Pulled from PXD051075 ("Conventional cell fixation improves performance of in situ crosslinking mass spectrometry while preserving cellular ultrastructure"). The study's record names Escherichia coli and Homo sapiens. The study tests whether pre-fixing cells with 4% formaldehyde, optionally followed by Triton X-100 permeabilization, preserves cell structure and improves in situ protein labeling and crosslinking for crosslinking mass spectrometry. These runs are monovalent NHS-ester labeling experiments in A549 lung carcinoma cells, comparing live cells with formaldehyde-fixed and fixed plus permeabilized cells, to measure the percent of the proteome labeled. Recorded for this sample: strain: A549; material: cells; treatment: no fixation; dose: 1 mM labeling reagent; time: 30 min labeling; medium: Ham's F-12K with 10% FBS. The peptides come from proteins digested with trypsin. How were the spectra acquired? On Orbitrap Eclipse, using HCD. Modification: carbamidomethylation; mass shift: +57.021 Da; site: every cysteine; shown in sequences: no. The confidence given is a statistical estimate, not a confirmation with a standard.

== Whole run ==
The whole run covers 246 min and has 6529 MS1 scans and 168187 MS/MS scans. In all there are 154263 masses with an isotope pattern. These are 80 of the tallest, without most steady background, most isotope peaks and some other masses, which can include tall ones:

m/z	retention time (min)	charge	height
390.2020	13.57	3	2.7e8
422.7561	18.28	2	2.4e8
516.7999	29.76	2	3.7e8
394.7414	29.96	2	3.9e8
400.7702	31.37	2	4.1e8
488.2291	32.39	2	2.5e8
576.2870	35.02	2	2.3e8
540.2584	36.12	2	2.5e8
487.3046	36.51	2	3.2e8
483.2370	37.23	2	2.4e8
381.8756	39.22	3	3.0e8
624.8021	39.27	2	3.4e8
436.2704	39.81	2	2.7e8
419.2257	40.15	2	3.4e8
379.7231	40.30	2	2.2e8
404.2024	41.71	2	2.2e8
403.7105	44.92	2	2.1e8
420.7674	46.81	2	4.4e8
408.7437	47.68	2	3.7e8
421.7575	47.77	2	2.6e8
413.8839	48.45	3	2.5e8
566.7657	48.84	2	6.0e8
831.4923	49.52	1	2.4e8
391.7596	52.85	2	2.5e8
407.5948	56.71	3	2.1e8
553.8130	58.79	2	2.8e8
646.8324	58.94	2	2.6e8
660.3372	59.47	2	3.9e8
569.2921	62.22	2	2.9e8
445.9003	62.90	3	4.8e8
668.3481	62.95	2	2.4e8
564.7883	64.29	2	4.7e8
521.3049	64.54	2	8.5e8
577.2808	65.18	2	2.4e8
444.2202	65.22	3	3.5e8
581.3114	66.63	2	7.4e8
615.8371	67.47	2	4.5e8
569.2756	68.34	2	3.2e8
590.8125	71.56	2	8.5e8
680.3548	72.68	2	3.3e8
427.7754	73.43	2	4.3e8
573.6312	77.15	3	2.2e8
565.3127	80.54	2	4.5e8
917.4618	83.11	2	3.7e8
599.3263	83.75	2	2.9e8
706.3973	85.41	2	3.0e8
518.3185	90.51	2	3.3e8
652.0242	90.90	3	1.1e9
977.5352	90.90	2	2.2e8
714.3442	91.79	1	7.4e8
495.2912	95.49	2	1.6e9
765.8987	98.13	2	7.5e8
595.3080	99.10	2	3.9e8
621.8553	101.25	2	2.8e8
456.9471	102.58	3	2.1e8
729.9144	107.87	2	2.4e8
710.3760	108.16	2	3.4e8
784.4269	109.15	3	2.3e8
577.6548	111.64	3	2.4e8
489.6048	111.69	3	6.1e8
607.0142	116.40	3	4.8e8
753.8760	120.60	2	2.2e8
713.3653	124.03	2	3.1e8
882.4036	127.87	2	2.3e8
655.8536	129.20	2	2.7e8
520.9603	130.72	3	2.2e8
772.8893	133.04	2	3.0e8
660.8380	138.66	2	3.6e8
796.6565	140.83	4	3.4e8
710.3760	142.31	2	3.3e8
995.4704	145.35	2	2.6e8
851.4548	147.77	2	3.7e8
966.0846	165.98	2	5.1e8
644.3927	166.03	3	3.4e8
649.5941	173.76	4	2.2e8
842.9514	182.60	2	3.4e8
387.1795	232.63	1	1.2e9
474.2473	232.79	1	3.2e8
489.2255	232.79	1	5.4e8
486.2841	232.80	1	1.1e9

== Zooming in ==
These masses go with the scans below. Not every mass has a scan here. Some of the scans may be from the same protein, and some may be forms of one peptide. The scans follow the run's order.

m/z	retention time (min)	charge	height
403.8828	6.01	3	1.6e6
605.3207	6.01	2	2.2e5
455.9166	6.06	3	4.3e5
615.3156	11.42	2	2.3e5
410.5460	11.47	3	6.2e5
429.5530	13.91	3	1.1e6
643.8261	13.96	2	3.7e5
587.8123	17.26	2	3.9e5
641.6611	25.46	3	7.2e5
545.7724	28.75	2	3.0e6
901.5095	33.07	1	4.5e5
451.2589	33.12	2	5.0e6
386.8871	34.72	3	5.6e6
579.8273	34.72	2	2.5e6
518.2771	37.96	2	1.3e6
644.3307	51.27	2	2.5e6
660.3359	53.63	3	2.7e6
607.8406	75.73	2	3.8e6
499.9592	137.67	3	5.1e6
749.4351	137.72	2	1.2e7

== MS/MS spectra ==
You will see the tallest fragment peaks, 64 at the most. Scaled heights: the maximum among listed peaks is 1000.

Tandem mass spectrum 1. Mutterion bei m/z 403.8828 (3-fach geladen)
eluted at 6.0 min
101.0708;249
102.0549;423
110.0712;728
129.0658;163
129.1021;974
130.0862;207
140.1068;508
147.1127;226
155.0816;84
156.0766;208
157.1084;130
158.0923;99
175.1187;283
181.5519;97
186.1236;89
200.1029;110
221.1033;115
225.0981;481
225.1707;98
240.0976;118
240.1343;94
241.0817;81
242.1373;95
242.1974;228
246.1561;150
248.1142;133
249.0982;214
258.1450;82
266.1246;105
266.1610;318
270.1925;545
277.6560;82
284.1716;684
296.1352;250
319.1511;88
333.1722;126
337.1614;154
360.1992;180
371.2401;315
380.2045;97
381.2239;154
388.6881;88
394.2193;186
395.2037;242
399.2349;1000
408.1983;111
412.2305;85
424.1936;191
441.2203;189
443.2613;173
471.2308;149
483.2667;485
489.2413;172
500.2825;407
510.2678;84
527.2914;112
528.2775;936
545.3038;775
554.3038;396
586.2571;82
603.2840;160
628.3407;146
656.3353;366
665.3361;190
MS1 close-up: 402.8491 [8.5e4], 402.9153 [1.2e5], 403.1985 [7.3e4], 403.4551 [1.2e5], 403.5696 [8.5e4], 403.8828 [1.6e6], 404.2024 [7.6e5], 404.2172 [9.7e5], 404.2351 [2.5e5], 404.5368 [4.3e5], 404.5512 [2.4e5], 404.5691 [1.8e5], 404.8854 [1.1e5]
Peptide call: RLEEQAAQHK, probability 99%
Peak identities:
101.0708;249 <immonium Q>
102.0549;423 <immonium E>
110.0712;728 <immonium H>
129.0658;163 <n/a>
129.1021;974 <y1-H2O>
130.0862;207 <y1-NH3>
140.1068;508 <n/a>
147.1127;226 <y1>
155.0816;84 <n/a>
156.0766;208 <n/a>
157.1084;130 <n/a>
158.0923;99 <n/a>
175.1187;283 <n/a>
181.5519;97 <n/a>
186.1236;89 <n/a>
200.1029;110 <internal-QA>
221.1033;115 <n/a>
225.0981;481 <n/a>
225.1707;98 <n/a>
240.0976;118 <n/a>
240.1343;94 <n/a>
241.0817;81 <n/a>
242.1373;95 <y4^2>
242.1974;228 <a2>
246.1561;150 <n/a>
248.1142;133 <n/a>
249.0982;214 <n/a>
258.1450;82 <n/a>
266.1246;105 <internal-QH>
266.1610;318 <y2-H2O>
270.1925;545 <b2>
277.6560;82 <y5^2>
284.1716;684 <y2>
296.1352;250 <n/a>
319.1511;88 <n/a>
333.1722;126 <y6-NH3^2>
337.1614;154 <internal-AQH>
360.1992;180 <n/a>
371.2401;315 <a3>
380.2045;97 <n/a>
381.2239;154 <b3-H2O>
388.6881;88 <n/a>
394.2193;186 <y3-H2O>
395.2037;242 <y3-NH3>
399.2349;1000 <b3>
408.1983;111 <internal-AAQH>
412.2305;85 <y3>
424.1936;191 <n/a>
441.2203;189 <n/a>
443.2613;173 <n/a>
471.2308;149 <n/a>
483.2667;485 <y4>
489.2413;172 <n/a>
500.2825;407 <a4>
510.2678;84 <b4-H2O>
527.2914;112 <n/a>
528.2775;936 <b4>
545.3038;775 <n/a>
554.3038;396 <y5>
586.2571;82 <n/a>
603.2840;160 <n/a>
628.3407;146 <a5>
656.3353;366 <b5>
665.3361;190 <y6-NH3>

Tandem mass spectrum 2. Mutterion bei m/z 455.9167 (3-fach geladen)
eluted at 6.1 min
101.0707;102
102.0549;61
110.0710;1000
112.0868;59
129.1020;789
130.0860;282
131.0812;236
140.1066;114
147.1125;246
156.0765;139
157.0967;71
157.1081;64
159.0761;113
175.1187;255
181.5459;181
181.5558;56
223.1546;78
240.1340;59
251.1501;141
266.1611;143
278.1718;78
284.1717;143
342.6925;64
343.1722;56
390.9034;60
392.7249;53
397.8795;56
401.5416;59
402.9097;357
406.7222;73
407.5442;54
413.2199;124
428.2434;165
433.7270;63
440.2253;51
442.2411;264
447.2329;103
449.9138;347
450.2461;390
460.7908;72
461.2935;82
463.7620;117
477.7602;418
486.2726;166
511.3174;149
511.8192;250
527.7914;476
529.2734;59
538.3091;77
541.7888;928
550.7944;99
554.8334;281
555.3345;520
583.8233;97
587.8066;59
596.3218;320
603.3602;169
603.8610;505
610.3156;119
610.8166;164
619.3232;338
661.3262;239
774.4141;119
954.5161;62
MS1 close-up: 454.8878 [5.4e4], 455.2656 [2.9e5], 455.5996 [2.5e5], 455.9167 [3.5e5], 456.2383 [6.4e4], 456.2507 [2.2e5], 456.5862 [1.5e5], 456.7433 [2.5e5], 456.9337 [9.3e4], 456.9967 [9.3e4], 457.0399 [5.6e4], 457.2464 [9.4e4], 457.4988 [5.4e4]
Relative to scan 1, this peptide measures about 156.10 Da heavier. The peaks in common include scan 1's y1 and y2. Shifted by that mass: scan 1's b3 to 555.3345 (b4 here).
Peptide call: RRLEEQAAQHK, probability 99%
Peak identities:
101.0707;102 <immonium Q>
102.0549;61 <immonium E>
110.0710;1000 <immonium H>
112.0868;59 <immonium R-NH3>
129.1020;789 <y1-H2O>
130.0860;282 <y1-NH3>
131.0812;236 <n/a>
140.1066;114 <n/a>
147.1125;246 <y1>
156.0765;139 <n/a>
157.0967;71 <n/a>
157.1081;64 <b2^2>
159.0761;113 <n/a>
175.1187;255 <n/a>
181.5459;181 <n/a>
181.5558;56 <n/a>
223.1546;78 <n/a>
240.1340;59 <n/a>
251.1501;141 <n/a>
266.1611;143 <y2-H2O>
278.1718;78 <b4^2>
284.1717;143 <y2>
342.6925;64 <b5^2>
343.1722;56 <n/a>
390.9034;60 <n/a>
392.7249;53 <n/a>
397.8795;56 <n/a>
401.5416;59 <n/a>
402.9097;357 <n/a>
406.7222;73 <b6^2>
407.5442;54 <n/a>
413.2199;124 <n/a>
428.2434;165 <n/a>
433.7270;63 <b7-NH3^2>
440.2253;51 <n/a>
442.2411;264 <b7^2>
447.2329;103 <n/a>
449.9138;347 <prec-H2O^3>
450.2461;390 <prec-H2O^3 M+1>
460.7908;72 <n/a>
461.2935;82 <n/a>
463.7620;117 <n/a>
477.7602;418 <b8^2>
486.2726;166 <n/a>
511.3174;149 <n/a>
511.8192;250 <n/a>
527.7914;476 <n/a>
529.2734;59 <n/a>
538.3091;77 <b4-NH3>
541.7888;928 <b9^2>
550.7944;99 <n/a>
554.8334;281 <n/a>
555.3345;520 <b4>
583.8233;97 <n/a>
587.8066;59 <n/a>
596.3218;320 <n/a>
603.3602;169 <n/a>
603.8610;505 <n/a>
610.3156;119 <b10^2>
610.8166;164 <b10^2 M+1>
619.3232;338 <n/a>
661.3262;239 <n/a>
774.4141;119 <n/a>
954.5161;62 <b8>

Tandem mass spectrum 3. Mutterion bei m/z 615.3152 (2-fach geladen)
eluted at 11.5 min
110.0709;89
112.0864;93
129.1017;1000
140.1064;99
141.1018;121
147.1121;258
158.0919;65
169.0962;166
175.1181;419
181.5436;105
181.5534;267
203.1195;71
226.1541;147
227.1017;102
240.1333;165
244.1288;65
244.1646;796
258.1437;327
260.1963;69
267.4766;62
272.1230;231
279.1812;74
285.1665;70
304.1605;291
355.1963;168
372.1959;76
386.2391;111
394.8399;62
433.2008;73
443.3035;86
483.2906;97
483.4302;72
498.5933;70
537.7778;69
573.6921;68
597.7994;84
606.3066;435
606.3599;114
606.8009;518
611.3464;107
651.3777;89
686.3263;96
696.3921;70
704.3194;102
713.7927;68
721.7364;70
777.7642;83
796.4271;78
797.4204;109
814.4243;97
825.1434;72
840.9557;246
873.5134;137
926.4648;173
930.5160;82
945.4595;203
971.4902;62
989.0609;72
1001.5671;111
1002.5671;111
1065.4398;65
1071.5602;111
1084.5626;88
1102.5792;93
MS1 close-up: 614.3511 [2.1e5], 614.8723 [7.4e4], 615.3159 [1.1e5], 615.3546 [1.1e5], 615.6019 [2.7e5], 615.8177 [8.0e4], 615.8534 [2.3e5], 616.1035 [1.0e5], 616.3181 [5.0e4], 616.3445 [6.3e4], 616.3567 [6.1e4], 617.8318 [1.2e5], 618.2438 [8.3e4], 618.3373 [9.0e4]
Peptide call: QRQLAAEEER, probability 99%
Peak identities:
110.0709;89 <n/a>
112.0864;93 <immonium R-NH3>
129.1017;1000 <n/a>
140.1064;99 <n/a>
141.1018;121 <n/a>
147.1121;258 <n/a>
158.0919;65 <y1-NH3>
169.0962;166 <n/a>
175.1181;419 <y1>
181.5436;105 <n/a>
181.5534;267 <n/a>
203.1195;71 <n/a>
226.1541;147 <n/a>
227.1017;102 <n/a>
240.1333;165 <n/a>
244.1288;65 <n/a>
244.1646;796 <n/a>
258.1437;327 <n/a>
260.1963;69 <n/a>
267.4766;62 <n/a>
272.1230;231 <internal-AAE>
279.1812;74 <n/a>
285.1665;70 <b2>
304.1605;291 <y2>
355.1963;168 <n/a>
372.1959;76 <n/a>
386.2391;111 <n/a>
394.8399;62 <n/a>
433.2008;73 <y3>
443.3035;86 <n/a>
483.2906;97 <n/a>
483.4302;72 <n/a>
498.5933;70 <n/a>
537.7778;69 <n/a>
573.6921;68 <n/a>
597.7994;84 <n/a>
606.3066;435 <prec-H2O^2>
606.3599;114 <n/a>
606.8009;518 <prec-NH3^2>
611.3464;107 <n/a>
651.3777;89 <n/a>
686.3263;96 <n/a>
696.3921;70 <n/a>
704.3194;102 <y6>
713.7927;68 <n/a>
721.7364;70 <n/a>
777.7642;83 <n/a>
796.4271;78 <n/a>
797.4204;109 <b7>
814.4243;97 <n/a>
825.1434;72 <n/a>
840.9557;246 <n/a>
873.5134;137 <n/a>
926.4648;173 <b8>
930.5160;82 <n/a>
945.4595;203 <y8>
971.4902;62 <n/a>
989.0609;72 <n/a>
1001.5671;111 <n/a>
1002.5671;111 <n/a>
1065.4398;65 <n/a>
1071.5602;111 <n/a>
1084.5626;88 <n/a>
1102.5792;93 <n/a>

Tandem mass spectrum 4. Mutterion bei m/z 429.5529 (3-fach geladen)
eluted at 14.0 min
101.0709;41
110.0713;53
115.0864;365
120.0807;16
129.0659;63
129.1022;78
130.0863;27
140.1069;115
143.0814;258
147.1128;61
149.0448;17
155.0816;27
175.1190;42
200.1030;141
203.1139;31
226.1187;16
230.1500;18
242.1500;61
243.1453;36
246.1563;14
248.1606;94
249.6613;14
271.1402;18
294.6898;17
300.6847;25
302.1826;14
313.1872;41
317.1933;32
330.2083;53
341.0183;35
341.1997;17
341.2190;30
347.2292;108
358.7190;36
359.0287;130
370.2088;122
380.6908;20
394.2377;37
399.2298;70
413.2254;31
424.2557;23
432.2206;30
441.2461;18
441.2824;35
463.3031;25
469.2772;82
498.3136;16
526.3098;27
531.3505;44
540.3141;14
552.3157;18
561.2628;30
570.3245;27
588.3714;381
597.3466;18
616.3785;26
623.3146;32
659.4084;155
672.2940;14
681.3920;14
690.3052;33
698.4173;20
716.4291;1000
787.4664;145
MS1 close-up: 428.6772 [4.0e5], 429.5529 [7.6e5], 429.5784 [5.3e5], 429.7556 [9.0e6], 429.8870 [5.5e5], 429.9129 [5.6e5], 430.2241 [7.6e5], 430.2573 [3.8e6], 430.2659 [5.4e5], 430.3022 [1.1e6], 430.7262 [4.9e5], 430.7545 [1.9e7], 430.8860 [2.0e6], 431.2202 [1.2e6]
Peptide call: QRQLAEEDAAR, probability 90%
Peak identities:
101.0709;41 <a1>
110.0713;53 <n/a>
115.0864;365 <n/a>
120.0807;16 <n/a>
129.0659;63 <n/a>
129.1022;78 <n/a>
130.0863;27 <n/a>
140.1069;115 <n/a>
143.0814;258 <n/a>
147.1128;61 <n/a>
149.0448;17 <n/a>
155.0816;27 <n/a>
175.1190;42 <y1>
200.1030;141 <n/a>
203.1139;31 <n/a>
226.1187;16 <n/a>
230.1500;18 <n/a>
242.1500;61 <n/a>
243.1453;36 <n/a>
246.1563;14 <y2>
248.1606;94 <n/a>
249.6613;14 <n/a>
271.1402;18 <n/a>
294.6898;17 <n/a>
300.6847;25 <n/a>
302.1826;14 <n/a>
313.1872;41 <n/a>
317.1933;32 <y3>
330.2083;53 <n/a>
341.0183;35 <n/a>
341.1997;17 <n/a>
341.2190;30 <n/a>
347.2292;108 <n/a>
358.7190;36 <n/a>
359.0287;130 <n/a>
370.2088;122 <n/a>
380.6908;20 <n/a>
394.2377;37 <n/a>
399.2298;70 <n/a>
413.2254;31 <b3>
424.2557;23 <n/a>
432.2206;30 <y4>
441.2461;18 <n/a>
441.2824;35 <n/a>
463.3031;25 <n/a>
469.2772;82 <n/a>
498.3136;16 <a4>
526.3098;27 <b4>
531.3505;44 <n/a>
540.3141;14 <n/a>
552.3157;18 <n/a>
561.2628;30 <y5>
570.3245;27 <n/a>
588.3714;381 <n/a>
597.3466;18 <b5>
616.3785;26 <n/a>
623.3146;32 <n/a>
659.4084;155 <n/a>
672.2940;14 <y6-H2O>
681.3920;14 <n/a>
690.3052;33 <y6>
698.4173;20 <n/a>
716.4291;1000 <n/a>
787.4664;145 <n/a>

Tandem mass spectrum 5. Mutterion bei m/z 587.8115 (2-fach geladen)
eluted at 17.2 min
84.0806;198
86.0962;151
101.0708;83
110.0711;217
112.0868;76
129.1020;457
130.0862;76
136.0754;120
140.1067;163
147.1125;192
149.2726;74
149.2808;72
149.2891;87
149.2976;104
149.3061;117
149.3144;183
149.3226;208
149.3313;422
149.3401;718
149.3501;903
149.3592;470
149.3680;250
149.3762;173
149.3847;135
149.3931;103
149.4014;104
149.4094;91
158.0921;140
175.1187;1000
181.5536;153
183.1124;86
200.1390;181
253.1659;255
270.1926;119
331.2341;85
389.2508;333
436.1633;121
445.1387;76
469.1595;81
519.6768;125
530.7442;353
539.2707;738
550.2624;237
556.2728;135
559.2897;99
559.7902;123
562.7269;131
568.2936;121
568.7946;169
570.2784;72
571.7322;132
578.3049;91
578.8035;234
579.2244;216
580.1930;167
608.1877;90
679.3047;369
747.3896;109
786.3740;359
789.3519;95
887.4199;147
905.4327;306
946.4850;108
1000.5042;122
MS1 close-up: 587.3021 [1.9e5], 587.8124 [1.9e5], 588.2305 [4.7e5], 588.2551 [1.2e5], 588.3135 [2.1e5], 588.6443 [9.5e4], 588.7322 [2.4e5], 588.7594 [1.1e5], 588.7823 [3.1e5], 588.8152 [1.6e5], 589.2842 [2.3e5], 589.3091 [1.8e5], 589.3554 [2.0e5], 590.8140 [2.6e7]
Peptide call: IRSNAEDTLR, probability 90%
Peak identities:
84.0806;198 <n/a>
86.0962;151 <immonium L/I>
101.0708;83 <n/a>
110.0711;217 <n/a>
112.0868;76 <immonium R-NH3>
129.1020;457 <n/a>
130.0862;76 <n/a>
136.0754;120 <n/a>
140.1067;163 <n/a>
147.1125;192 <n/a>
149.2726;74 <n/a>
149.2808;72 <n/a>
149.2891;87 <n/a>
149.2976;104 <n/a>
149.3061;117 <n/a>
149.3144;183 <n/a>
149.3226;208 <n/a>
149.3313;422 <n/a>
149.3401;718 <n/a>
149.3501;903 <n/a>
149.3592;470 <n/a>
149.3680;250 <n/a>
149.3762;173 <n/a>
149.3847;135 <n/a>
149.3931;103 <n/a>
149.4014;104 <n/a>
149.4094;91 <n/a>
158.0921;140 <y1-NH3>
175.1187;1000 <y1>
181.5536;153 <n/a>
183.1124;86 <n/a>
200.1390;181 <n/a>
253.1659;255 <b2-NH3>
270.1926;119 <b2>
331.2341;85 <n/a>
389.2508;333 <y3>
436.1633;121 <n/a>
445.1387;76 <n/a>
469.1595;81 <n/a>
519.6768;125 <n/a>
530.7442;353 <n/a>
539.2707;738 <n/a>
550.2624;237 <n/a>
556.2728;135 <n/a>
559.2897;99 <n/a>
559.7902;123 <n/a>
562.7269;131 <n/a>
568.2936;121 <n/a>
568.7946;169 <n/a>
570.2784;72 <n/a>
571.7322;132 <n/a>
578.3049;91 <n/a>
578.8035;234 <prec-H2O^2>
579.2244;216 <n/a>
580.1930;167 <n/a>
608.1877;90 <n/a>
679.3047;369 <n/a>
747.3896;109 <n/a>
786.3740;359 <b7>
789.3519;95 <n/a>
887.4199;147 <b8>
905.4327;306 <y8>
946.4850;108 <n/a>
1000.5042;122 <b9>

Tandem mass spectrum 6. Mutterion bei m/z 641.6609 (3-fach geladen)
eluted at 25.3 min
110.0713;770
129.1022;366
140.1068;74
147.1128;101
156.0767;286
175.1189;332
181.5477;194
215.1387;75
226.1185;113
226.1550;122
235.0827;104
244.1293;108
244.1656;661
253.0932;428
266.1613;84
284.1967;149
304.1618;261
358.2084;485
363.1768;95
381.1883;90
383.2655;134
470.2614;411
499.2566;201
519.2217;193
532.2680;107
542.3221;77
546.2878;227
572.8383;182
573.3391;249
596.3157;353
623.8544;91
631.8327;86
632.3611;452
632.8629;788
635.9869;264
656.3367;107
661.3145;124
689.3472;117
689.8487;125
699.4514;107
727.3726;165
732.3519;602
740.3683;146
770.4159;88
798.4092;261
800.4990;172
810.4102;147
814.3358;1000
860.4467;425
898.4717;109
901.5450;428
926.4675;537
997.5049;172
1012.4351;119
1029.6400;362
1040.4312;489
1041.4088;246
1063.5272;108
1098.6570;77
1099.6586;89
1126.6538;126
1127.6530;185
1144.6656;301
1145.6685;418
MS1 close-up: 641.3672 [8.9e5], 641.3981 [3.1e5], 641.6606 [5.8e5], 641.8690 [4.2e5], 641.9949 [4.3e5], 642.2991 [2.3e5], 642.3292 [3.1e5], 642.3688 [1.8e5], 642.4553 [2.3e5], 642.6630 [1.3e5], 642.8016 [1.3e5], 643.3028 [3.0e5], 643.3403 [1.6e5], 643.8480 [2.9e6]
Against scan 1, the neutral mass is about 713.33 Da heavier. The peaks in common include that scan's b5. Moved by the same mass: scan 1's y1 to 860.4467 (y7 here), y2 to 997.5049 (y8 here).
Peptide call: RLEEQAAQHKADIEER, probability 99%
Peak identities:
110.0713;770 <immonium H>
129.1022;366 <n/a>
140.1068;74 <n/a>
147.1128;101 <n/a>
156.0767;286 <n/a>
175.1189;332 <y1>
181.5477;194 <n/a>
215.1387;75 <n/a>
226.1185;113 <n/a>
226.1550;122 <n/a>
235.0827;104 <n/a>
244.1293;108 <n/a>
244.1656;661 <n/a>
253.0932;428 <n/a>
266.1613;84 <n/a>
284.1967;149 <n/a>
304.1618;261 <y2>
358.2084;485 <n/a>
363.1768;95 <n/a>
381.1883;90 <n/a>
383.2655;134 <n/a>
470.2614;411 <n/a>
499.2566;201 <y8^2>
519.2217;193 <n/a>
532.2680;107 <b9^2>
542.3221;77 <n/a>
546.2878;227 <y4>
572.8383;182 <n/a>
573.3391;249 <n/a>
596.3157;353 <b10^2>
623.8544;91 <n/a>
631.8327;86 <b11^2>
632.3611;452 <n/a>
632.8629;788 <n/a>
635.9869;264 <prec-NH3^3>
656.3367;107 <b5>
661.3145;124 <y5>
689.3472;117 <b12^2>
689.8487;125 <b12^2 M+1>
699.4514;107 <n/a>
727.3726;165 <b6>
732.3519;602 <y6>
740.3683;146 <n/a>
770.4159;88 <a7>
798.4092;261 <b7>
800.4990;172 <n/a>
810.4102;147 <b14^2>
814.3358;1000 <n/a>
860.4467;425 <y7>
898.4717;109 <a8>
901.5450;428 <n/a>
926.4675;537 <b8>
997.5049;172 <y8>
1012.4351;119 <n/a>
1029.6400;362 <n/a>
1040.4312;489 <n/a>
1041.4088;246 <n/a>
1063.5272;108 <b9>
1098.6570;77 <n/a>
1099.6586;89 <n/a>
1126.6538;126 <n/a>
1127.6530;185 <n/a>
1144.6656;301 <n/a>
1145.6685;418 <n/a>

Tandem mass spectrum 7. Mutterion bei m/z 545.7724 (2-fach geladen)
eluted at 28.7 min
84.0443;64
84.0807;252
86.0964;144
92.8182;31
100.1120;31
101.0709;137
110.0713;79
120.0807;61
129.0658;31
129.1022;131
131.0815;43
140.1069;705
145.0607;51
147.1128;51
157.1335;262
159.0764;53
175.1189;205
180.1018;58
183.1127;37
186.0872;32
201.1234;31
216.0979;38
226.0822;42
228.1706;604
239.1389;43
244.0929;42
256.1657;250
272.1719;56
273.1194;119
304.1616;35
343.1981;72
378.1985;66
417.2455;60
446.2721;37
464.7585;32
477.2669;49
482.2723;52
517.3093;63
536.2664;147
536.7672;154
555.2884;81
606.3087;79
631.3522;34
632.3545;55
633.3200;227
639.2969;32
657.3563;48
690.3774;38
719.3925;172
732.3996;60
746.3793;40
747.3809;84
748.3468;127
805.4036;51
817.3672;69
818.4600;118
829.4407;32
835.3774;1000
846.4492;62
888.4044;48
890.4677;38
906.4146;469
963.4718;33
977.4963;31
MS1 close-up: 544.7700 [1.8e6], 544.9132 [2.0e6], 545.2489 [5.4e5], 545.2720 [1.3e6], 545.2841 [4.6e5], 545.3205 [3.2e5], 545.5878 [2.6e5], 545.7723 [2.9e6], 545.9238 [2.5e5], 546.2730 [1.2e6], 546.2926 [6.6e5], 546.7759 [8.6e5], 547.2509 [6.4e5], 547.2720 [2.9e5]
Peptide call: K[Propionyl]ASDSELER, probability 90%
Peak identities:
84.0443;64 <immonium E-H2O>
84.0807;252 <n/a>
86.0964;144 <immonium L/I>
92.8182;31 <n/a>
100.1120;31 <n/a>
101.0709;137 <n/a>
110.0713;79 <n/a>
120.0807;61 <n/a>
129.0658;31 <n/a>
129.1022;131 <n/a>
131.0815;43 <internal-AS-CO>
140.1069;705 <n/a>
145.0607;51 <n/a>
147.1128;51 <n/a>
157.1335;262 <a1>
159.0764;53 <internal-AS>
175.1189;205 <y1>
180.1018;58 <n/a>
183.1127;37 <n/a>
186.0872;32 <n/a>
201.1234;31 <n/a>
216.0979;38 <n/a>
226.0822;42 <n/a>
228.1706;604 <a2>
239.1389;43 <b2-NH3>
244.0929;42 <n/a>
256.1657;250 <b2>
272.1719;56 <n/a>
273.1194;119 <n/a>
304.1616;35 <y2>
343.1981;72 <b3>
378.1985;66 <n/a>
417.2455;60 <y3>
446.2721;37 <n/a>
464.7585;32 <n/a>
477.2669;49 <n/a>
482.2723;52 <n/a>
517.3093;63 <n/a>
536.2664;147 <n/a>
536.7672;154 <prec-H2O^2>
555.2884;81 <n/a>
606.3087;79 <n/a>
631.3522;34 <n/a>
632.3545;55 <n/a>
633.3200;227 <y5>
639.2969;32 <n/a>
657.3563;48 <n/a>
690.3774;38 <n/a>
719.3925;172 <n/a>
732.3996;60 <n/a>
746.3793;40 <n/a>
747.3809;84 <n/a>
748.3468;127 <y6>
805.4036;51 <n/a>
817.3672;69 <y7-H2O>
818.4600;118 <n/a>
829.4407;32 <n/a>
835.3774;1000 <y7>
846.4492;62 <n/a>
888.4044;48 <y8-H2O>
890.4677;38 <n/a>
906.4146;469 <y8>
963.4718;33 <n/a>
977.4963;31 <n/a>

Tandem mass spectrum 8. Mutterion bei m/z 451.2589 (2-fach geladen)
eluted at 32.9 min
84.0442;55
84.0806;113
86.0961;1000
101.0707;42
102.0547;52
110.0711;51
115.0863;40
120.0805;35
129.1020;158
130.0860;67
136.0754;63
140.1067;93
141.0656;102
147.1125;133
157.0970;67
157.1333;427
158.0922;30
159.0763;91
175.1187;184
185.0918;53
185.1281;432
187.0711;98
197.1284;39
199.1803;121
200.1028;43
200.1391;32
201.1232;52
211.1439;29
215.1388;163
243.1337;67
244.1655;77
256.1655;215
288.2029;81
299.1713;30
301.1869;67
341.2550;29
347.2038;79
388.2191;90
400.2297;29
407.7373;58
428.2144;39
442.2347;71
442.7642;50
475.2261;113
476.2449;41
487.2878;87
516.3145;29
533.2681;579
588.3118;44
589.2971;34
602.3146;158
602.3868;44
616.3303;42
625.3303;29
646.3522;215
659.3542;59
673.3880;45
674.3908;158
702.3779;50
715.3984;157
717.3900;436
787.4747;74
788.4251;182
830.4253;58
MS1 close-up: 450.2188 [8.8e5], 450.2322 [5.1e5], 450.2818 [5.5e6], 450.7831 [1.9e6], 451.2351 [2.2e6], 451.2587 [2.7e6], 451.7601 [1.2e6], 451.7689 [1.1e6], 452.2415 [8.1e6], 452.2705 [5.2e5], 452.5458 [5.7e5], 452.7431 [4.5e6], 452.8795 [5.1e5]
Peptide call: LAAIGEATR, probability 99%
Peak identities:
84.0442;55 <immonium E-H2O>
84.0806;113 <n/a>
86.0961;1000 <immonium L/I>
101.0707;42 <n/a>
102.0547;52 <immonium E>
110.0711;51 <n/a>
115.0863;40 <n/a>
120.0805;35 <n/a>
129.1020;158 <n/a>
130.0860;67 <n/a>
136.0754;63 <n/a>
140.1067;93 <n/a>
141.0656;102 <n/a>
147.1125;133 <n/a>
157.0970;67 <n/a>
157.1333;427 <a2>
158.0922;30 <y1-NH3>
159.0763;91 <internal-GE-CO>
175.1187;184 <y1>
185.0918;53 <n/a>
185.1281;432 <b2>
187.0711;98 <internal-GE>
197.1284;39 <n/a>
199.1803;121 <n/a>
200.1028;43 <n/a>
200.1391;32 <n/a>
201.1232;52 <n/a>
211.1439;29 <n/a>
215.1388;163 <n/a>
243.1337;67 <n/a>
244.1655;77 <n/a>
256.1655;215 <b3>
288.2029;81 <n/a>
299.1713;30 <n/a>
301.1869;67 <n/a>
341.2550;29 <n/a>
347.2038;79 <y3>
388.2191;90 <n/a>
400.2297;29 <n/a>
407.7373;58 <n/a>
428.2144;39 <n/a>
442.2347;71 <n/a>
442.7642;50 <n/a>
475.2261;113 <n/a>
476.2449;41 <y4>
487.2878;87 <n/a>
516.3145;29 <n/a>
533.2681;579 <y5>
588.3118;44 <n/a>
589.2971;34 <n/a>
602.3146;158 <n/a>
602.3868;44 <n/a>
616.3303;42 <n/a>
625.3303;29 <n/a>
646.3522;215 <y6>
659.3542;59 <n/a>
673.3880;45 <n/a>
674.3908;158 <n/a>
702.3779;50 <n/a>
715.3984;157 <n/a>
717.3900;436 <y7>
787.4747;74 <n/a>
788.4251;182 <y8>
830.4253;58 <n/a>

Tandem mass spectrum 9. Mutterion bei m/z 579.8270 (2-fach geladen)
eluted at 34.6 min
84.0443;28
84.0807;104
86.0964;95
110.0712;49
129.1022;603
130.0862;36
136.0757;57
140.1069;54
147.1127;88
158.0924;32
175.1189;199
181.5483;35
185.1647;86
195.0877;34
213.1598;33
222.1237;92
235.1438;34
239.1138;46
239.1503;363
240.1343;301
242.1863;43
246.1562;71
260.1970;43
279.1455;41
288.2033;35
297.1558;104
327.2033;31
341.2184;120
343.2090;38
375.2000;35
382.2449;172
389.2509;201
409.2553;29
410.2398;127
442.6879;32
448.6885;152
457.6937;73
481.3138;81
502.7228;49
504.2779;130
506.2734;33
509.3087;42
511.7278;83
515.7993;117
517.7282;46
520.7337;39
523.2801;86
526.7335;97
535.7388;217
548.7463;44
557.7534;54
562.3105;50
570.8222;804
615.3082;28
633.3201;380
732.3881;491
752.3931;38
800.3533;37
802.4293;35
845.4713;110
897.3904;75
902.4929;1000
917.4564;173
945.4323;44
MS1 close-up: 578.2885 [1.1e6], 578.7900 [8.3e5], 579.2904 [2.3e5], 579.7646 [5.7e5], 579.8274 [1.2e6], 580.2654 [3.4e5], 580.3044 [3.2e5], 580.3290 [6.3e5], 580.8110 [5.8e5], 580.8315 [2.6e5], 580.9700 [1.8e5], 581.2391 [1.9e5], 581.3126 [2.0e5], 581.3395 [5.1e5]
Peptide call: QKGLVEDTLR, probability 99%
Peak identities:
84.0443;28 <immonium E-H2O>
84.0807;104 <immonium K-NH3>
86.0964;95 <immonium L/I>
110.0712;49 <n/a>
129.1022;603 <n/a>
130.0862;36 <n/a>
136.0757;57 <n/a>
140.1069;54 <n/a>
147.1127;88 <n/a>
158.0924;32 <y1-NH3>
175.1189;199 <y1>
181.5483;35 <n/a>
185.1647;86 <internal-LV-CO>
195.0877;34 <n/a>
213.1598;33 <internal-LV>
222.1237;92 <n/a>
235.1438;34 <n/a>
239.1138;46 <n/a>
239.1503;363 <b2-H2O>
240.1343;301 <b2-NH3>
242.1863;43 <n/a>
246.1562;71 <n/a>
260.1970;43 <n/a>
279.1455;41 <n/a>
288.2033;35 <y2>
297.1558;104 <b3-NH3>
327.2033;31 <n/a>
341.2184;120 <n/a>
343.2090;38 <n/a>
375.2000;35 <n/a>
382.2449;172 <n/a>
389.2509;201 <y3>
409.2553;29 <b4-H2O>
410.2398;127 <b4-NH3>
442.6879;32 <n/a>
448.6885;152 <n/a>
457.6937;73 <n/a>
481.3138;81 <n/a>
502.7228;49 <n/a>
504.2779;130 <y4>
506.2734;33 <n/a>
509.3087;42 <b5-NH3>
511.7278;83 <n/a>
515.7993;117 <y9^2>
517.7282;46 <n/a>
520.7337;39 <n/a>
523.2801;86 <n/a>
526.7335;97 <n/a>
535.7388;217 <n/a>
548.7463;44 <n/a>
557.7534;54 <n/a>
562.3105;50 <n/a>
570.8222;804 <prec-H2O^2>
615.3082;28 <y5-H2O>
633.3201;380 <y5>
732.3881;491 <y6>
752.3931;38 <b7-H2O>
800.3533;37 <n/a>
802.4293;35 <n/a>
845.4713;110 <y7>
897.3904;75 <n/a>
902.4929;1000 <y8>
917.4564;173 <n/a>
945.4323;44 <n/a>

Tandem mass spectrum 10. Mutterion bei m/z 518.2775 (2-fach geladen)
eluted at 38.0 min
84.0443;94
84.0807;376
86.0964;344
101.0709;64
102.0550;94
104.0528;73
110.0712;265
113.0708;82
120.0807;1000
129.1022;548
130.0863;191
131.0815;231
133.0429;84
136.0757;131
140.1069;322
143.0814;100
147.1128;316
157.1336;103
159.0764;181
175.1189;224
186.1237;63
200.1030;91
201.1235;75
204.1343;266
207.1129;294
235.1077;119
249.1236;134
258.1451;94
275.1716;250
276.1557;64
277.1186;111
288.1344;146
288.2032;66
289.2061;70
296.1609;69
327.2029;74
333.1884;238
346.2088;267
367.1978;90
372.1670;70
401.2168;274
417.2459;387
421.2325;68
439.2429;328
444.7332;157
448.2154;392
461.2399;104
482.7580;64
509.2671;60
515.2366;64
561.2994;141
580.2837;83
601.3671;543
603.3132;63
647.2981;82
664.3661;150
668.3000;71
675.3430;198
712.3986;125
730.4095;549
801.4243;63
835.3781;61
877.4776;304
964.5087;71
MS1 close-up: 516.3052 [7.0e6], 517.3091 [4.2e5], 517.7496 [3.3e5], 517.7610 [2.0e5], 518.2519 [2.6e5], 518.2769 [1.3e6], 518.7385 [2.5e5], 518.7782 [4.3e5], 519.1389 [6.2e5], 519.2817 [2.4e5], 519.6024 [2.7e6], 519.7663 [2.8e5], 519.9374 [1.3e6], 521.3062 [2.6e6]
Peptide call: ASFEK[Propionyl]AAAGK, probability 90%
Peak identities:
84.0443;94 <immonium E-H2O>
84.0807;376 <immonium K-NH3>
86.0964;344 <n/a>
101.0709;64 <n/a>
102.0550;94 <immonium E>
104.0528;73 <n/a>
110.0712;265 <n/a>
113.0708;82 <n/a>
120.0807;1000 <immonium F>
129.1022;548 <y1-H2O>
130.0863;191 <y1-NH3>
131.0815;231 <a2>
133.0429;84 <n/a>
136.0757;131 <n/a>
140.1069;322 <n/a>
143.0814;100 <internal-AA>
147.1128;316 <y1>
157.1336;103 <n/a>
159.0764;181 <b2>
175.1189;224 <n/a>
186.1237;63 <y2-H2O>
200.1030;91 <internal-AAG>
201.1235;75 <n/a>
204.1343;266 <y2>
207.1129;294 <internal-SF-CO>
235.1077;119 <internal-SF>
249.1236;134 <internal-FE-CO>
258.1451;94 <y3-NH3>
275.1716;250 <y3>
276.1557;64 <n/a>
277.1186;111 <internal-FE>
288.1344;146 <b3-H2O>
288.2032;66 <n/a>
289.2061;70 <n/a>
296.1609;69 <n/a>
327.2029;74 <internal-K[Propionyl]AA>
333.1884;238 <n/a>
346.2088;267 <y4>
367.1978;90 <n/a>
372.1670;70 <n/a>
401.2168;274 <n/a>
417.2459;387 <y5>
421.2325;68 <n/a>
439.2429;328 <y8^2>
444.7332;157 <n/a>
448.2154;392 <n/a>
461.2399;104 <internal-FEK[Propionyl]>
482.7580;64 <y9^2>
509.2671;60 <prec-H2O^2>
515.2366;64 <n/a>
561.2994;141 <n/a>
580.2837;83 <n/a>
601.3671;543 <y6>
603.3132;63 <n/a>
647.2981;82 <n/a>
664.3661;150 <n/a>
668.3000;71 <n/a>
675.3430;198 <n/a>
712.3986;125 <y7-H2O>
730.4095;549 <y7>
801.4243;63 <n/a>
835.3781;61 <n/a>
877.4776;304 <y8>
964.5087;71 <y9>

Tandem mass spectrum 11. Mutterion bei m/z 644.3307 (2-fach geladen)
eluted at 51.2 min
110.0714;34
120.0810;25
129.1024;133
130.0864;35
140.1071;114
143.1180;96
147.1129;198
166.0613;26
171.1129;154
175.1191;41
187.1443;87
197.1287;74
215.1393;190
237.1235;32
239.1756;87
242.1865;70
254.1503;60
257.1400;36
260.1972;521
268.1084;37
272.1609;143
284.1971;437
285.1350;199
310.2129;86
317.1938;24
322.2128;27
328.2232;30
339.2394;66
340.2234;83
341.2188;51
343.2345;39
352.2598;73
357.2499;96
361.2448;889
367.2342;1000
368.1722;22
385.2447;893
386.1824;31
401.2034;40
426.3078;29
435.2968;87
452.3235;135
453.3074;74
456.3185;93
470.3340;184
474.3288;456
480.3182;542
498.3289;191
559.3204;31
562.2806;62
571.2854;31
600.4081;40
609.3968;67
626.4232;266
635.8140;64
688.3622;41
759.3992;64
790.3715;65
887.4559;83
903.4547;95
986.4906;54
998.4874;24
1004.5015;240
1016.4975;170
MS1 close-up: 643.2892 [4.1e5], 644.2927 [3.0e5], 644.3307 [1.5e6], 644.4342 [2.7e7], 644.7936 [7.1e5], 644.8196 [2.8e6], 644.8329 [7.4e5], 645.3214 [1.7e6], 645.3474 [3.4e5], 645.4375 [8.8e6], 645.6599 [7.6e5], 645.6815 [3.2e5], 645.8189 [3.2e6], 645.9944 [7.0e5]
Peptide call: SK[Propionyl]EQAELEAAR, probability 35%
Peak identities:
110.0714;34 <n/a>
120.0810;25 <n/a>
129.1024;133 <n/a>
130.0864;35 <n/a>
140.1071;114 <n/a>
143.1180;96 <n/a>
147.1129;198 <n/a>
166.0613;26 <n/a>
171.1129;154 <n/a>
175.1191;41 <y1>
187.1443;87 <n/a>
197.1287;74 <n/a>
215.1393;190 <n/a>
237.1235;32 <n/a>
239.1756;87 <n/a>
242.1865;70 <n/a>
254.1503;60 <b2-H2O>
257.1400;36 <n/a>
260.1972;521 <n/a>
268.1084;37 <n/a>
272.1609;143 <b2>
284.1971;437 <n/a>
285.1350;199 <n/a>
310.2129;86 <n/a>
317.1938;24 <y3>
322.2128;27 <n/a>
328.2232;30 <n/a>
339.2394;66 <n/a>
340.2234;83 <n/a>
341.2188;51 <n/a>
343.2345;39 <n/a>
352.2598;73 <n/a>
357.2499;96 <n/a>
361.2448;889 <n/a>
367.2342;1000 <n/a>
368.1722;22 <n/a>
385.2447;893 <n/a>
386.1824;31 <n/a>
401.2034;40 <b3>
426.3078;29 <n/a>
435.2968;87 <n/a>
452.3235;135 <n/a>
453.3074;74 <n/a>
456.3185;93 <n/a>
470.3340;184 <n/a>
474.3288;456 <n/a>
480.3182;542 <n/a>
498.3289;191 <n/a>
559.3204;31 <y5>
562.2806;62 <n/a>
571.2854;31 <n/a>
600.4081;40 <n/a>
609.3968;67 <n/a>
626.4232;266 <n/a>
635.8140;64 <prec-NH3^2>
688.3622;41 <y6>
759.3992;64 <y7>
790.3715;65 <n/a>
887.4559;83 <y8>
903.4547;95 <n/a>
986.4906;54 <n/a>
998.4874;24 <y9-H2O>
1004.5015;240 <n/a>
1016.4975;170 <y9>

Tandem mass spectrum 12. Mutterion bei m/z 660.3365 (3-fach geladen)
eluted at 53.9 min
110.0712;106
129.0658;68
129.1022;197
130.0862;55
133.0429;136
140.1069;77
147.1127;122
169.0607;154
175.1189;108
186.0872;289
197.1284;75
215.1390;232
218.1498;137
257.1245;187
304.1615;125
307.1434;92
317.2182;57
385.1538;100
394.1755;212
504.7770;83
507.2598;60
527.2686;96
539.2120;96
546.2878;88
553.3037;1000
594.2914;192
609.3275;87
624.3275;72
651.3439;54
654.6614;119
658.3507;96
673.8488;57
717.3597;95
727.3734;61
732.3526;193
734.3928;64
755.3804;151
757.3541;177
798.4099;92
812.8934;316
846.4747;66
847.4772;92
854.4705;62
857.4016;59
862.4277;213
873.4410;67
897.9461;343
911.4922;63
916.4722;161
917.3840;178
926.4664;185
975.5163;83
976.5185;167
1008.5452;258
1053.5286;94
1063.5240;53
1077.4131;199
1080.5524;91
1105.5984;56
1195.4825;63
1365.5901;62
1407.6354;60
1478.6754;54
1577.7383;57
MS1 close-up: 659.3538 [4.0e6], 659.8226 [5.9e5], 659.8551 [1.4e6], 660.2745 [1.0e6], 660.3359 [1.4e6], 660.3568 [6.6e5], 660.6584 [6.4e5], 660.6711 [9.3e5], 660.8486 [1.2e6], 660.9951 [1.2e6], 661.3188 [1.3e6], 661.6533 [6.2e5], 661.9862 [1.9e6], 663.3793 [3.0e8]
Relative to scan 6, the neutral mass is about 56.03 Da heavier. Recurring here: scan 6's b6, b7, b8, b9, y1, y2, y4 and y6. Moved by the same mass, divided by the ion's charge: scan 6's b10^2 to 624.3275, b12^2 to 717.3597, y7 to 916.4722, y8 to 1053.5286, y8^2 to 527.2686.
Peptide call: RLEEQAAQHK[Propionyl]ADIEER, probability 90%
Peak identities:
110.0712;106 <immonium H>
129.0658;68 <n/a>
129.1022;197 <n/a>
130.0862;55 <n/a>
133.0429;136 <n/a>
140.1069;77 <n/a>
147.1127;122 <n/a>
169.0607;154 <n/a>
175.1189;108 <y1>
186.0872;289 <n/a>
197.1284;75 <n/a>
215.1390;232 <n/a>
218.1498;137 <n/a>
257.1245;187 <n/a>
304.1615;125 <y2>
307.1434;92 <n/a>
317.2182;57 <n/a>
385.1538;100 <n/a>
394.1755;212 <n/a>
504.7770;83 <n/a>
507.2598;60 <n/a>
527.2686;96 <y8^2>
539.2120;96 <n/a>
546.2878;88 <y4>
553.3037;1000 <n/a>
594.2914;192 <n/a>
609.3275;87 <n/a>
624.3275;72 <b10^2>
651.3439;54 <n/a>
654.6614;119 <prec-NH3^3>
658.3507;96 <n/a>
673.8488;57 <n/a>
717.3597;95 <b12^2>
727.3734;61 <b6>
732.3526;193 <y6>
734.3928;64 <n/a>
755.3804;151 <n/a>
757.3541;177 <n/a>
798.4099;92 <b7>
812.8934;316 <n/a>
846.4747;66 <n/a>
847.4772;92 <n/a>
854.4705;62 <n/a>
857.4016;59 <n/a>
862.4277;213 <n/a>
873.4410;67 <n/a>
897.9461;343 <n/a>
911.4922;63 <n/a>
916.4722;161 <y7>
917.3840;178 <n/a>
926.4664;185 <b8>
975.5163;83 <n/a>
976.5185;167 <n/a>
1008.5452;258 <n/a>
1053.5286;94 <y8>
1063.5240;53 <b9>
1077.4131;199 <n/a>
1080.5524;91 <n/a>
1105.5984;56 <n/a>
1195.4825;63 <n/a>
1365.5901;62 <n/a>
1407.6354;60 <n/a>
1478.6754;54 <n/a>
1577.7383;57 <n/a>

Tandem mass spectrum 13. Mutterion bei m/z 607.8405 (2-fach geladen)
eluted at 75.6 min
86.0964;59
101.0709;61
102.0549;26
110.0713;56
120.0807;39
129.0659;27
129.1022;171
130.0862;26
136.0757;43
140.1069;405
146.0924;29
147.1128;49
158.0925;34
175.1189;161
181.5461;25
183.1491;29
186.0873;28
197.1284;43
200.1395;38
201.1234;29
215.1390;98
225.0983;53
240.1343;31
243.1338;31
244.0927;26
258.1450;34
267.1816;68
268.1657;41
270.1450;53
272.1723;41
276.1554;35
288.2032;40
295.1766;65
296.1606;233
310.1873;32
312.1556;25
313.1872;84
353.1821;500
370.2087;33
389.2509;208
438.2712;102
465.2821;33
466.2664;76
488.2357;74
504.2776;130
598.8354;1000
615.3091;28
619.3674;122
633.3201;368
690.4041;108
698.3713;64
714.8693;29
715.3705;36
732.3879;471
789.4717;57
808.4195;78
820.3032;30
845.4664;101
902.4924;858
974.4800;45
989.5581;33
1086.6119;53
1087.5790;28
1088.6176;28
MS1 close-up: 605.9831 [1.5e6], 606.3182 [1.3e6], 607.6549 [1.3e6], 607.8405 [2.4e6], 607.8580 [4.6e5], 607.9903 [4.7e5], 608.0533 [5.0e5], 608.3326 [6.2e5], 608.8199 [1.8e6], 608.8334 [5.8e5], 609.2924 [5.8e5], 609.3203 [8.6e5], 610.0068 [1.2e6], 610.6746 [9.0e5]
Compared with scan 9, the neutral mass is about 56.03 Da heavier. The peaks in common include scan 9's y1, y2, y3, y4, y5, y6, y7 and y8.
Peptide call: QK[Propionyl]GLVEDTLR, probability 90%
Peak identities:
86.0964;59 <immonium L/I>
101.0709;61 <a1>
102.0549;26 <immonium E>
110.0713;56 <n/a>
120.0807;39 <n/a>
129.0659;27 <n/a>
129.1022;171 <n/a>
130.0862;26 <n/a>
136.0757;43 <n/a>
140.1069;405 <n/a>
146.0924;29 <n/a>
147.1128;49 <n/a>
158.0925;34 <y1-NH3>
175.1189;161 <y1>
181.5461;25 <n/a>
183.1491;29 <n/a>
186.0873;28 <n/a>
197.1284;43 <internal-TL-H2O>
200.1395;38 <n/a>
201.1234;29 <n/a>
215.1390;98 <internal-TL>
225.0983;53 <n/a>
240.1343;31 <n/a>
243.1338;31 <n/a>
244.0927;26 <n/a>
258.1450;34 <n/a>
267.1816;68 <n/a>
268.1657;41 <n/a>
270.1450;53 <n/a>
272.1723;41 <n/a>
276.1554;35 <n/a>
288.2032;40 <y2>
295.1766;65 <b2-H2O>
296.1606;233 <b2-NH3>
310.1873;32 <n/a>
312.1556;25 <n/a>
313.1872;84 <b2>
353.1821;500 <b3-NH3>
370.2087;33 <b3>
389.2509;208 <y3>
438.2712;102 <n/a>
465.2821;33 <b4-H2O>
466.2664;76 <b4-NH3>
488.2357;74 <n/a>
504.2776;130 <y4>
598.8354;1000 <prec-H2O^2>
615.3091;28 <y5-H2O>
619.3674;122 <n/a>
633.3201;368 <y5>
690.4041;108 <n/a>
698.3713;64 <n/a>
714.8693;29 <n/a>
715.3705;36 <n/a>
732.3879;471 <y6>
789.4717;57 <n/a>
808.4195;78 <b7-H2O>
820.3032;30 <n/a>
845.4664;101 <y7>
902.4924;858 <y8>
974.4800;45 <n/a>
989.5581;33 <n/a>
1086.6119;53 <y9>
1087.5790;28 <n/a>
1088.6176;28 <n/a>

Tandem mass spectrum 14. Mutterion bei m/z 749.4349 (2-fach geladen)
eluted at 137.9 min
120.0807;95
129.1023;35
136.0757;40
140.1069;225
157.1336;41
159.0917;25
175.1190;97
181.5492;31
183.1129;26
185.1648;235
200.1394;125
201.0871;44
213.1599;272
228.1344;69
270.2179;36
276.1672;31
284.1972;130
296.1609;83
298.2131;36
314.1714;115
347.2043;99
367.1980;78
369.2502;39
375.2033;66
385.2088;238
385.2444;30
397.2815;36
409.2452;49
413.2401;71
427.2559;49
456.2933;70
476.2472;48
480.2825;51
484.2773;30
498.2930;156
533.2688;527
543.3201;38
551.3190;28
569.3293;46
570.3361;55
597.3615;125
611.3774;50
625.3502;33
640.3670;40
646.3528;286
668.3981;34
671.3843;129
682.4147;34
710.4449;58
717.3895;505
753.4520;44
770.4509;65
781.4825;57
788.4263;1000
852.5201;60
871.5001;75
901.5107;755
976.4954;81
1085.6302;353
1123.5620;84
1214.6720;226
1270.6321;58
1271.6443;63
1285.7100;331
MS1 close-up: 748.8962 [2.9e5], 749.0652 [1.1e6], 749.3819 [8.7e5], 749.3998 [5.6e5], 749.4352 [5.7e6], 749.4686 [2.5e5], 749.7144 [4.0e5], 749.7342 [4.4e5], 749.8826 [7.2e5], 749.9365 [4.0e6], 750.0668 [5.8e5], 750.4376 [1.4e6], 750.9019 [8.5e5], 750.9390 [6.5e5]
Relative to scan 8, the neutral mass is about 596.35 Da heavier. The peaks in common include that scan's y1, y3, y4, y5, y6, y7 and y8. Moved by the same mass: that scan's b2 to 781.4825 (b7 here), b3 to 852.5201 (b8 here).
Peptide call: VLAEK[Propionyl]LAAIGEATR, probability 90%
Peak identities:
120.0807;95 <n/a>
129.1023;35 <n/a>
136.0757;40 <n/a>
140.1069;225 <n/a>
157.1336;41 <n/a>
159.0917;25 <n/a>
175.1190;97 <y1>
181.5492;31 <n/a>
183.1129;26 <n/a>
185.1648;235 <a2>
200.1394;125 <n/a>
201.0871;44 <internal-AE>
213.1599;272 <b2>
228.1344;69 <n/a>
270.2179;36 <internal-K[Propionyl]L-CO>
276.1672;31 <y2>
284.1972;130 <b3>
296.1609;83 <internal-EK[Propionyl]-H2O>
298.2131;36 <internal-K[Propionyl]L>
314.1714;115 <internal-EK[Propionyl]>
347.2043;99 <y3>
367.1980;78 <internal-AEK[Propionyl]-H2O>
369.2502;39 <internal-K[Propionyl]LA>
375.2033;66 <n/a>
385.2088;238 <internal-AEK[Propionyl]>
385.2444;30 <a4>
397.2815;36 <n/a>
409.2452;49 <internal-EK[Propionyl]L-H2O>
413.2401;71 <b4>
427.2559;49 <internal-EK[Propionyl]L>
456.2933;70 <n/a>
476.2472;48 <y4>
480.2825;51 <n/a>
484.2773;30 <n/a>
498.2930;156 <internal-LAEK[Propionyl]>
533.2688;527 <y5>
543.3201;38 <y10^2>
551.3190;28 <n/a>
569.3293;46 <n/a>
570.3361;55 <n/a>
597.3615;125 <b5>
611.3774;50 <n/a>
625.3502;33 <n/a>
640.3670;40 <n/a>
646.3528;286 <y6>
668.3981;34 <n/a>
671.3843;129 <n/a>
682.4147;34 <n/a>
710.4449;58 <b6>
717.3895;505 <y7>
753.4520;44 <n/a>
770.4509;65 <n/a>
781.4825;57 <b7>
788.4263;1000 <y8>
852.5201;60 <b8>
871.5001;75 <n/a>
901.5107;755 <y9>
976.4954;81 <n/a>
1085.6302;353 <y10>
1123.5620;84 <n/a>
1214.6720;226 <y11>
1270.6321;58 <n/a>
1271.6443;63 <n/a>
1285.7100;331 <y12>

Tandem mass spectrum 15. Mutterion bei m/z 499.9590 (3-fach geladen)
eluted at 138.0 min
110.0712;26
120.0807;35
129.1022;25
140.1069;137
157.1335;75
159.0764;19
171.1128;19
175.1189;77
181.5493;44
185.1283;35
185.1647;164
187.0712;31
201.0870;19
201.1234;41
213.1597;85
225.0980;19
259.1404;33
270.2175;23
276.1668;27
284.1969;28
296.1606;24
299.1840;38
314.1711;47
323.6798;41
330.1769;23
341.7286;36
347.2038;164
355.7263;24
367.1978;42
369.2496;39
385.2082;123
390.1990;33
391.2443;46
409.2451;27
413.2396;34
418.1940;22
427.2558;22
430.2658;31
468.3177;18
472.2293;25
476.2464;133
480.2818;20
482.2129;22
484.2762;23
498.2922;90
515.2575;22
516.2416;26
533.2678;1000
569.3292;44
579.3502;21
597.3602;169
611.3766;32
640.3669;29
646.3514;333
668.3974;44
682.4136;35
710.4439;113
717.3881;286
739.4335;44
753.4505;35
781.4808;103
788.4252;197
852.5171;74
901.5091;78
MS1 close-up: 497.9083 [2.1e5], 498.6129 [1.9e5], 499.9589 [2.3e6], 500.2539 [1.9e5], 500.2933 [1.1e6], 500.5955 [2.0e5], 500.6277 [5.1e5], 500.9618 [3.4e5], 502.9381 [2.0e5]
Same neutral mass as scan 14, in a different charge state and at about the same time. Shared peaks include scan 14's y2, y3, y4, y5, y6, y7, y8 and y9.
Peptide call: VLAEK[Propionyl]LAAIGEATR, probability 90%
Peak identities:
110.0712;26 <n/a>
120.0807;35 <n/a>
129.1022;25 <n/a>
140.1069;137 <n/a>
157.1335;75 <internal-LA-CO>
159.0764;19 <internal-GE-CO>
171.1128;19 <internal-IG>
175.1189;77 <y1>
181.5493;44 <n/a>
185.1283;35 <internal-LA>
185.1647;164 <a2>
187.0712;31 <internal-GE>
201.0870;19 <internal-AE>
201.1234;41 <n/a>
213.1597;85 <b2>
225.0980;19 <n/a>
259.1404;33 <y2-NH3>
270.2175;23 <n/a>
276.1668;27 <y2>
284.1969;28 <b3>
296.1606;24 <internal-EK[Propionyl]-H2O>
299.1840;38 <b5^2>
314.1711;47 <internal-EK[Propionyl]>
323.6798;41 <y6^2>
330.1769;23 <y3-NH3>
341.7286;36 <n/a>
347.2038;164 <y3>
355.7263;24 <b6^2>
367.1978;42 <internal-AEK[Propionyl]-H2O>
369.2496;39 <internal-K[Propionyl]LA>
385.2082;123 <internal-AEK[Propionyl]>
390.1990;33 <n/a>
391.2443;46 <b7^2>
409.2451;27 <internal-EK[Propionyl]L-H2O>
413.2396;34 <b4>
418.1940;22 <n/a>
427.2558;22 <internal-EK[Propionyl]L>
430.2658;31 <n/a>
468.3177;18 <n/a>
472.2293;25 <n/a>
476.2464;133 <y4>
480.2818;20 <n/a>
482.2129;22 <n/a>
484.2762;23 <n/a>
498.2922;90 <internal-LAEK[Propionyl]>
515.2575;22 <y5-H2O>
516.2416;26 <y5-NH3>
533.2678;1000 <y5>
569.3292;44 <n/a>
579.3502;21 <b5-H2O>
597.3602;169 <b5>
611.3766;32 <n/a>
640.3669;29 <n/a>
646.3514;333 <y6>
668.3974;44 <n/a>
682.4136;35 <n/a>
710.4439;113 <b6>
717.3881;286 <y7>
739.4335;44 <n/a>
753.4505;35 <n/a>
781.4808;103 <b7>
788.4252;197 <y8>
852.5171;74 <b8>
901.5091;78 <y9>

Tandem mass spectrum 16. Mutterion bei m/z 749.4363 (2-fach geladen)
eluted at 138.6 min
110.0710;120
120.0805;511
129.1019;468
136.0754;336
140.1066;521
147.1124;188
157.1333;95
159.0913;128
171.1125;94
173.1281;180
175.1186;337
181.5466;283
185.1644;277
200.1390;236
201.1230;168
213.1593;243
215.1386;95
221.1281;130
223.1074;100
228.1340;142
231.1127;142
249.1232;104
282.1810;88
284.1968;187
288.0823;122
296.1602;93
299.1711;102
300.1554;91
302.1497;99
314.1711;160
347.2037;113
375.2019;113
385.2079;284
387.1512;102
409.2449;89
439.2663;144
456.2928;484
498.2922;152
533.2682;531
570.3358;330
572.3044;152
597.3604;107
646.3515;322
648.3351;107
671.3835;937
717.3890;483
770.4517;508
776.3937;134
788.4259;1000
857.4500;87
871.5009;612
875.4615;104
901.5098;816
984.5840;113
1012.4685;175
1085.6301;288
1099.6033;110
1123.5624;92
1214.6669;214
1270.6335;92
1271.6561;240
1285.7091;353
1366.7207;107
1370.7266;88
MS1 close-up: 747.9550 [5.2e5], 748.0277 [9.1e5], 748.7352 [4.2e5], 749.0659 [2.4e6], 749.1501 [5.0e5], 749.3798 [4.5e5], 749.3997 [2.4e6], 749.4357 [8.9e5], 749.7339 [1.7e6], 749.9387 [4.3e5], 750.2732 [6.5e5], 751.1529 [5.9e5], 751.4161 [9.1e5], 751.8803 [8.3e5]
The same precursor as scan 14. Recurring here: scan 14's y5, y6, y7, y8, y9, y10, y11 and y12.
Peptide call: VLAEK[Propionyl]LAAIGEATR, probability 90%
Peak identities:
110.0710;120 <n/a>
120.0805;511 <n/a>
129.1019;468 <n/a>
136.0754;336 <n/a>
140.1066;521 <n/a>
147.1124;188 <n/a>
157.1333;95 <n/a>
159.0913;128 <n/a>
171.1125;94 <n/a>
173.1281;180 <n/a>
175.1186;337 <y1>
181.5466;283 <n/a>
185.1644;277 <a2>
200.1390;236 <n/a>
201.1230;168 <n/a>
213.1593;243 <b2>
215.1386;95 <n/a>
221.1281;130 <n/a>
223.1074;100 <n/a>
228.1340;142 <n/a>
231.1127;142 <n/a>
249.1232;104 <n/a>
282.1810;88 <n/a>
284.1968;187 <b3>
288.0823;122 <n/a>
296.1602;93 <internal-LAE-H2O>
299.1711;102 <n/a>
300.1554;91 <internal-IGE>
302.1497;99 <n/a>
314.1711;160 <internal-LAE>
347.2037;113 <y3>
375.2019;113 <n/a>
385.2079;284 <internal-AEK[Propionyl]>
387.1512;102 <n/a>
409.2449;89 <n/a>
439.2663;144 <n/a>
456.2928;484 <n/a>
498.2922;152 <internal-LAEK[Propionyl]>
533.2682;531 <y5>
570.3358;330 <n/a>
572.3044;152 <n/a>
597.3604;107 <b5>
646.3515;322 <y6>
648.3351;107 <n/a>
671.3835;937 <n/a>
717.3890;483 <y7>
770.4517;508 <n/a>
776.3937;134 <n/a>
788.4259;1000 <y8>
857.4500;87 <n/a>
871.5009;612 <n/a>
875.4615;104 <n/a>
901.5098;816 <y9>
984.5840;113 <n/a>
1012.4685;175 <n/a>
1085.6301;288 <y10>
1099.6033;110 <n/a>
1123.5624;92 <n/a>
1214.6669;214 <y11>
1270.6335;92 <n/a>
1271.6561;240 <n/a>
1285.7091;353 <y12>
1366.7207;107 <n/a>
1370.7266;88 <n/a>

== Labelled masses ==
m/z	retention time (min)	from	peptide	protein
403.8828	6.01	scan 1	RLEEQAAQHK	PLEC
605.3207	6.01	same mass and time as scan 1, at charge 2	RLEEQAAQHK	PLEC
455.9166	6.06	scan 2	RRLEEQAAQHK	PLEC
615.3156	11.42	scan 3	QRQLAAEEER	PLEC
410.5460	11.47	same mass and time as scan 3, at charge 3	QRQLAAEEER	PLEC
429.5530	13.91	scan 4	QRQLAEEDAAR	PLEC
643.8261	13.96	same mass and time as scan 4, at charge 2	QRQLAEEDAAR	PLEC
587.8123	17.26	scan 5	IRSNAEDTLR	PLEC
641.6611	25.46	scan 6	RLEEQAAQHKADIEER	PLEC
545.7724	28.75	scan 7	K[Propionyl]ASDSELER	PLEC
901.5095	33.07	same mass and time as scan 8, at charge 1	LAAIGEATR	PLEC
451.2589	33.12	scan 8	LAAIGEATR	PLEC
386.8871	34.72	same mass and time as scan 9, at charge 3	QKGLVEDTLR	PLEC
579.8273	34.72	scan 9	QKGLVEDTLR	PLEC
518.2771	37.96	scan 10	ASFEK[Propionyl]AAAGK	PLEC
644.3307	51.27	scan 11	SK[Propionyl]EQAELEAAR (only a guess)	PLEC, if the peptide is right
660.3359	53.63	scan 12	RLEEQAAQHK[Propionyl]ADIEER	PLEC
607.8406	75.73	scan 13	QK[Propionyl]GLVEDTLR	PLEC
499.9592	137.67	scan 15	VLAEK[Propionyl]LAAIGEATR	PLEC
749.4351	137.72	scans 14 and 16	VLAEK[Propionyl]LAAIGEATR	PLEC

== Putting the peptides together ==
- Scans 1, 2, 3, 4, 5, 6, 7, 8, 9, 10, 12, 13, 14, 15 and 16: 11 peptides of Plectin (PLEC, Q15149). These scans cover residues 1953-1963, 1971-1984, 2015-2031, 2037-2055, 2069-2078, 2088-2097 and 2109-2118 of its 4684 residues. Scan 11 may belong here too.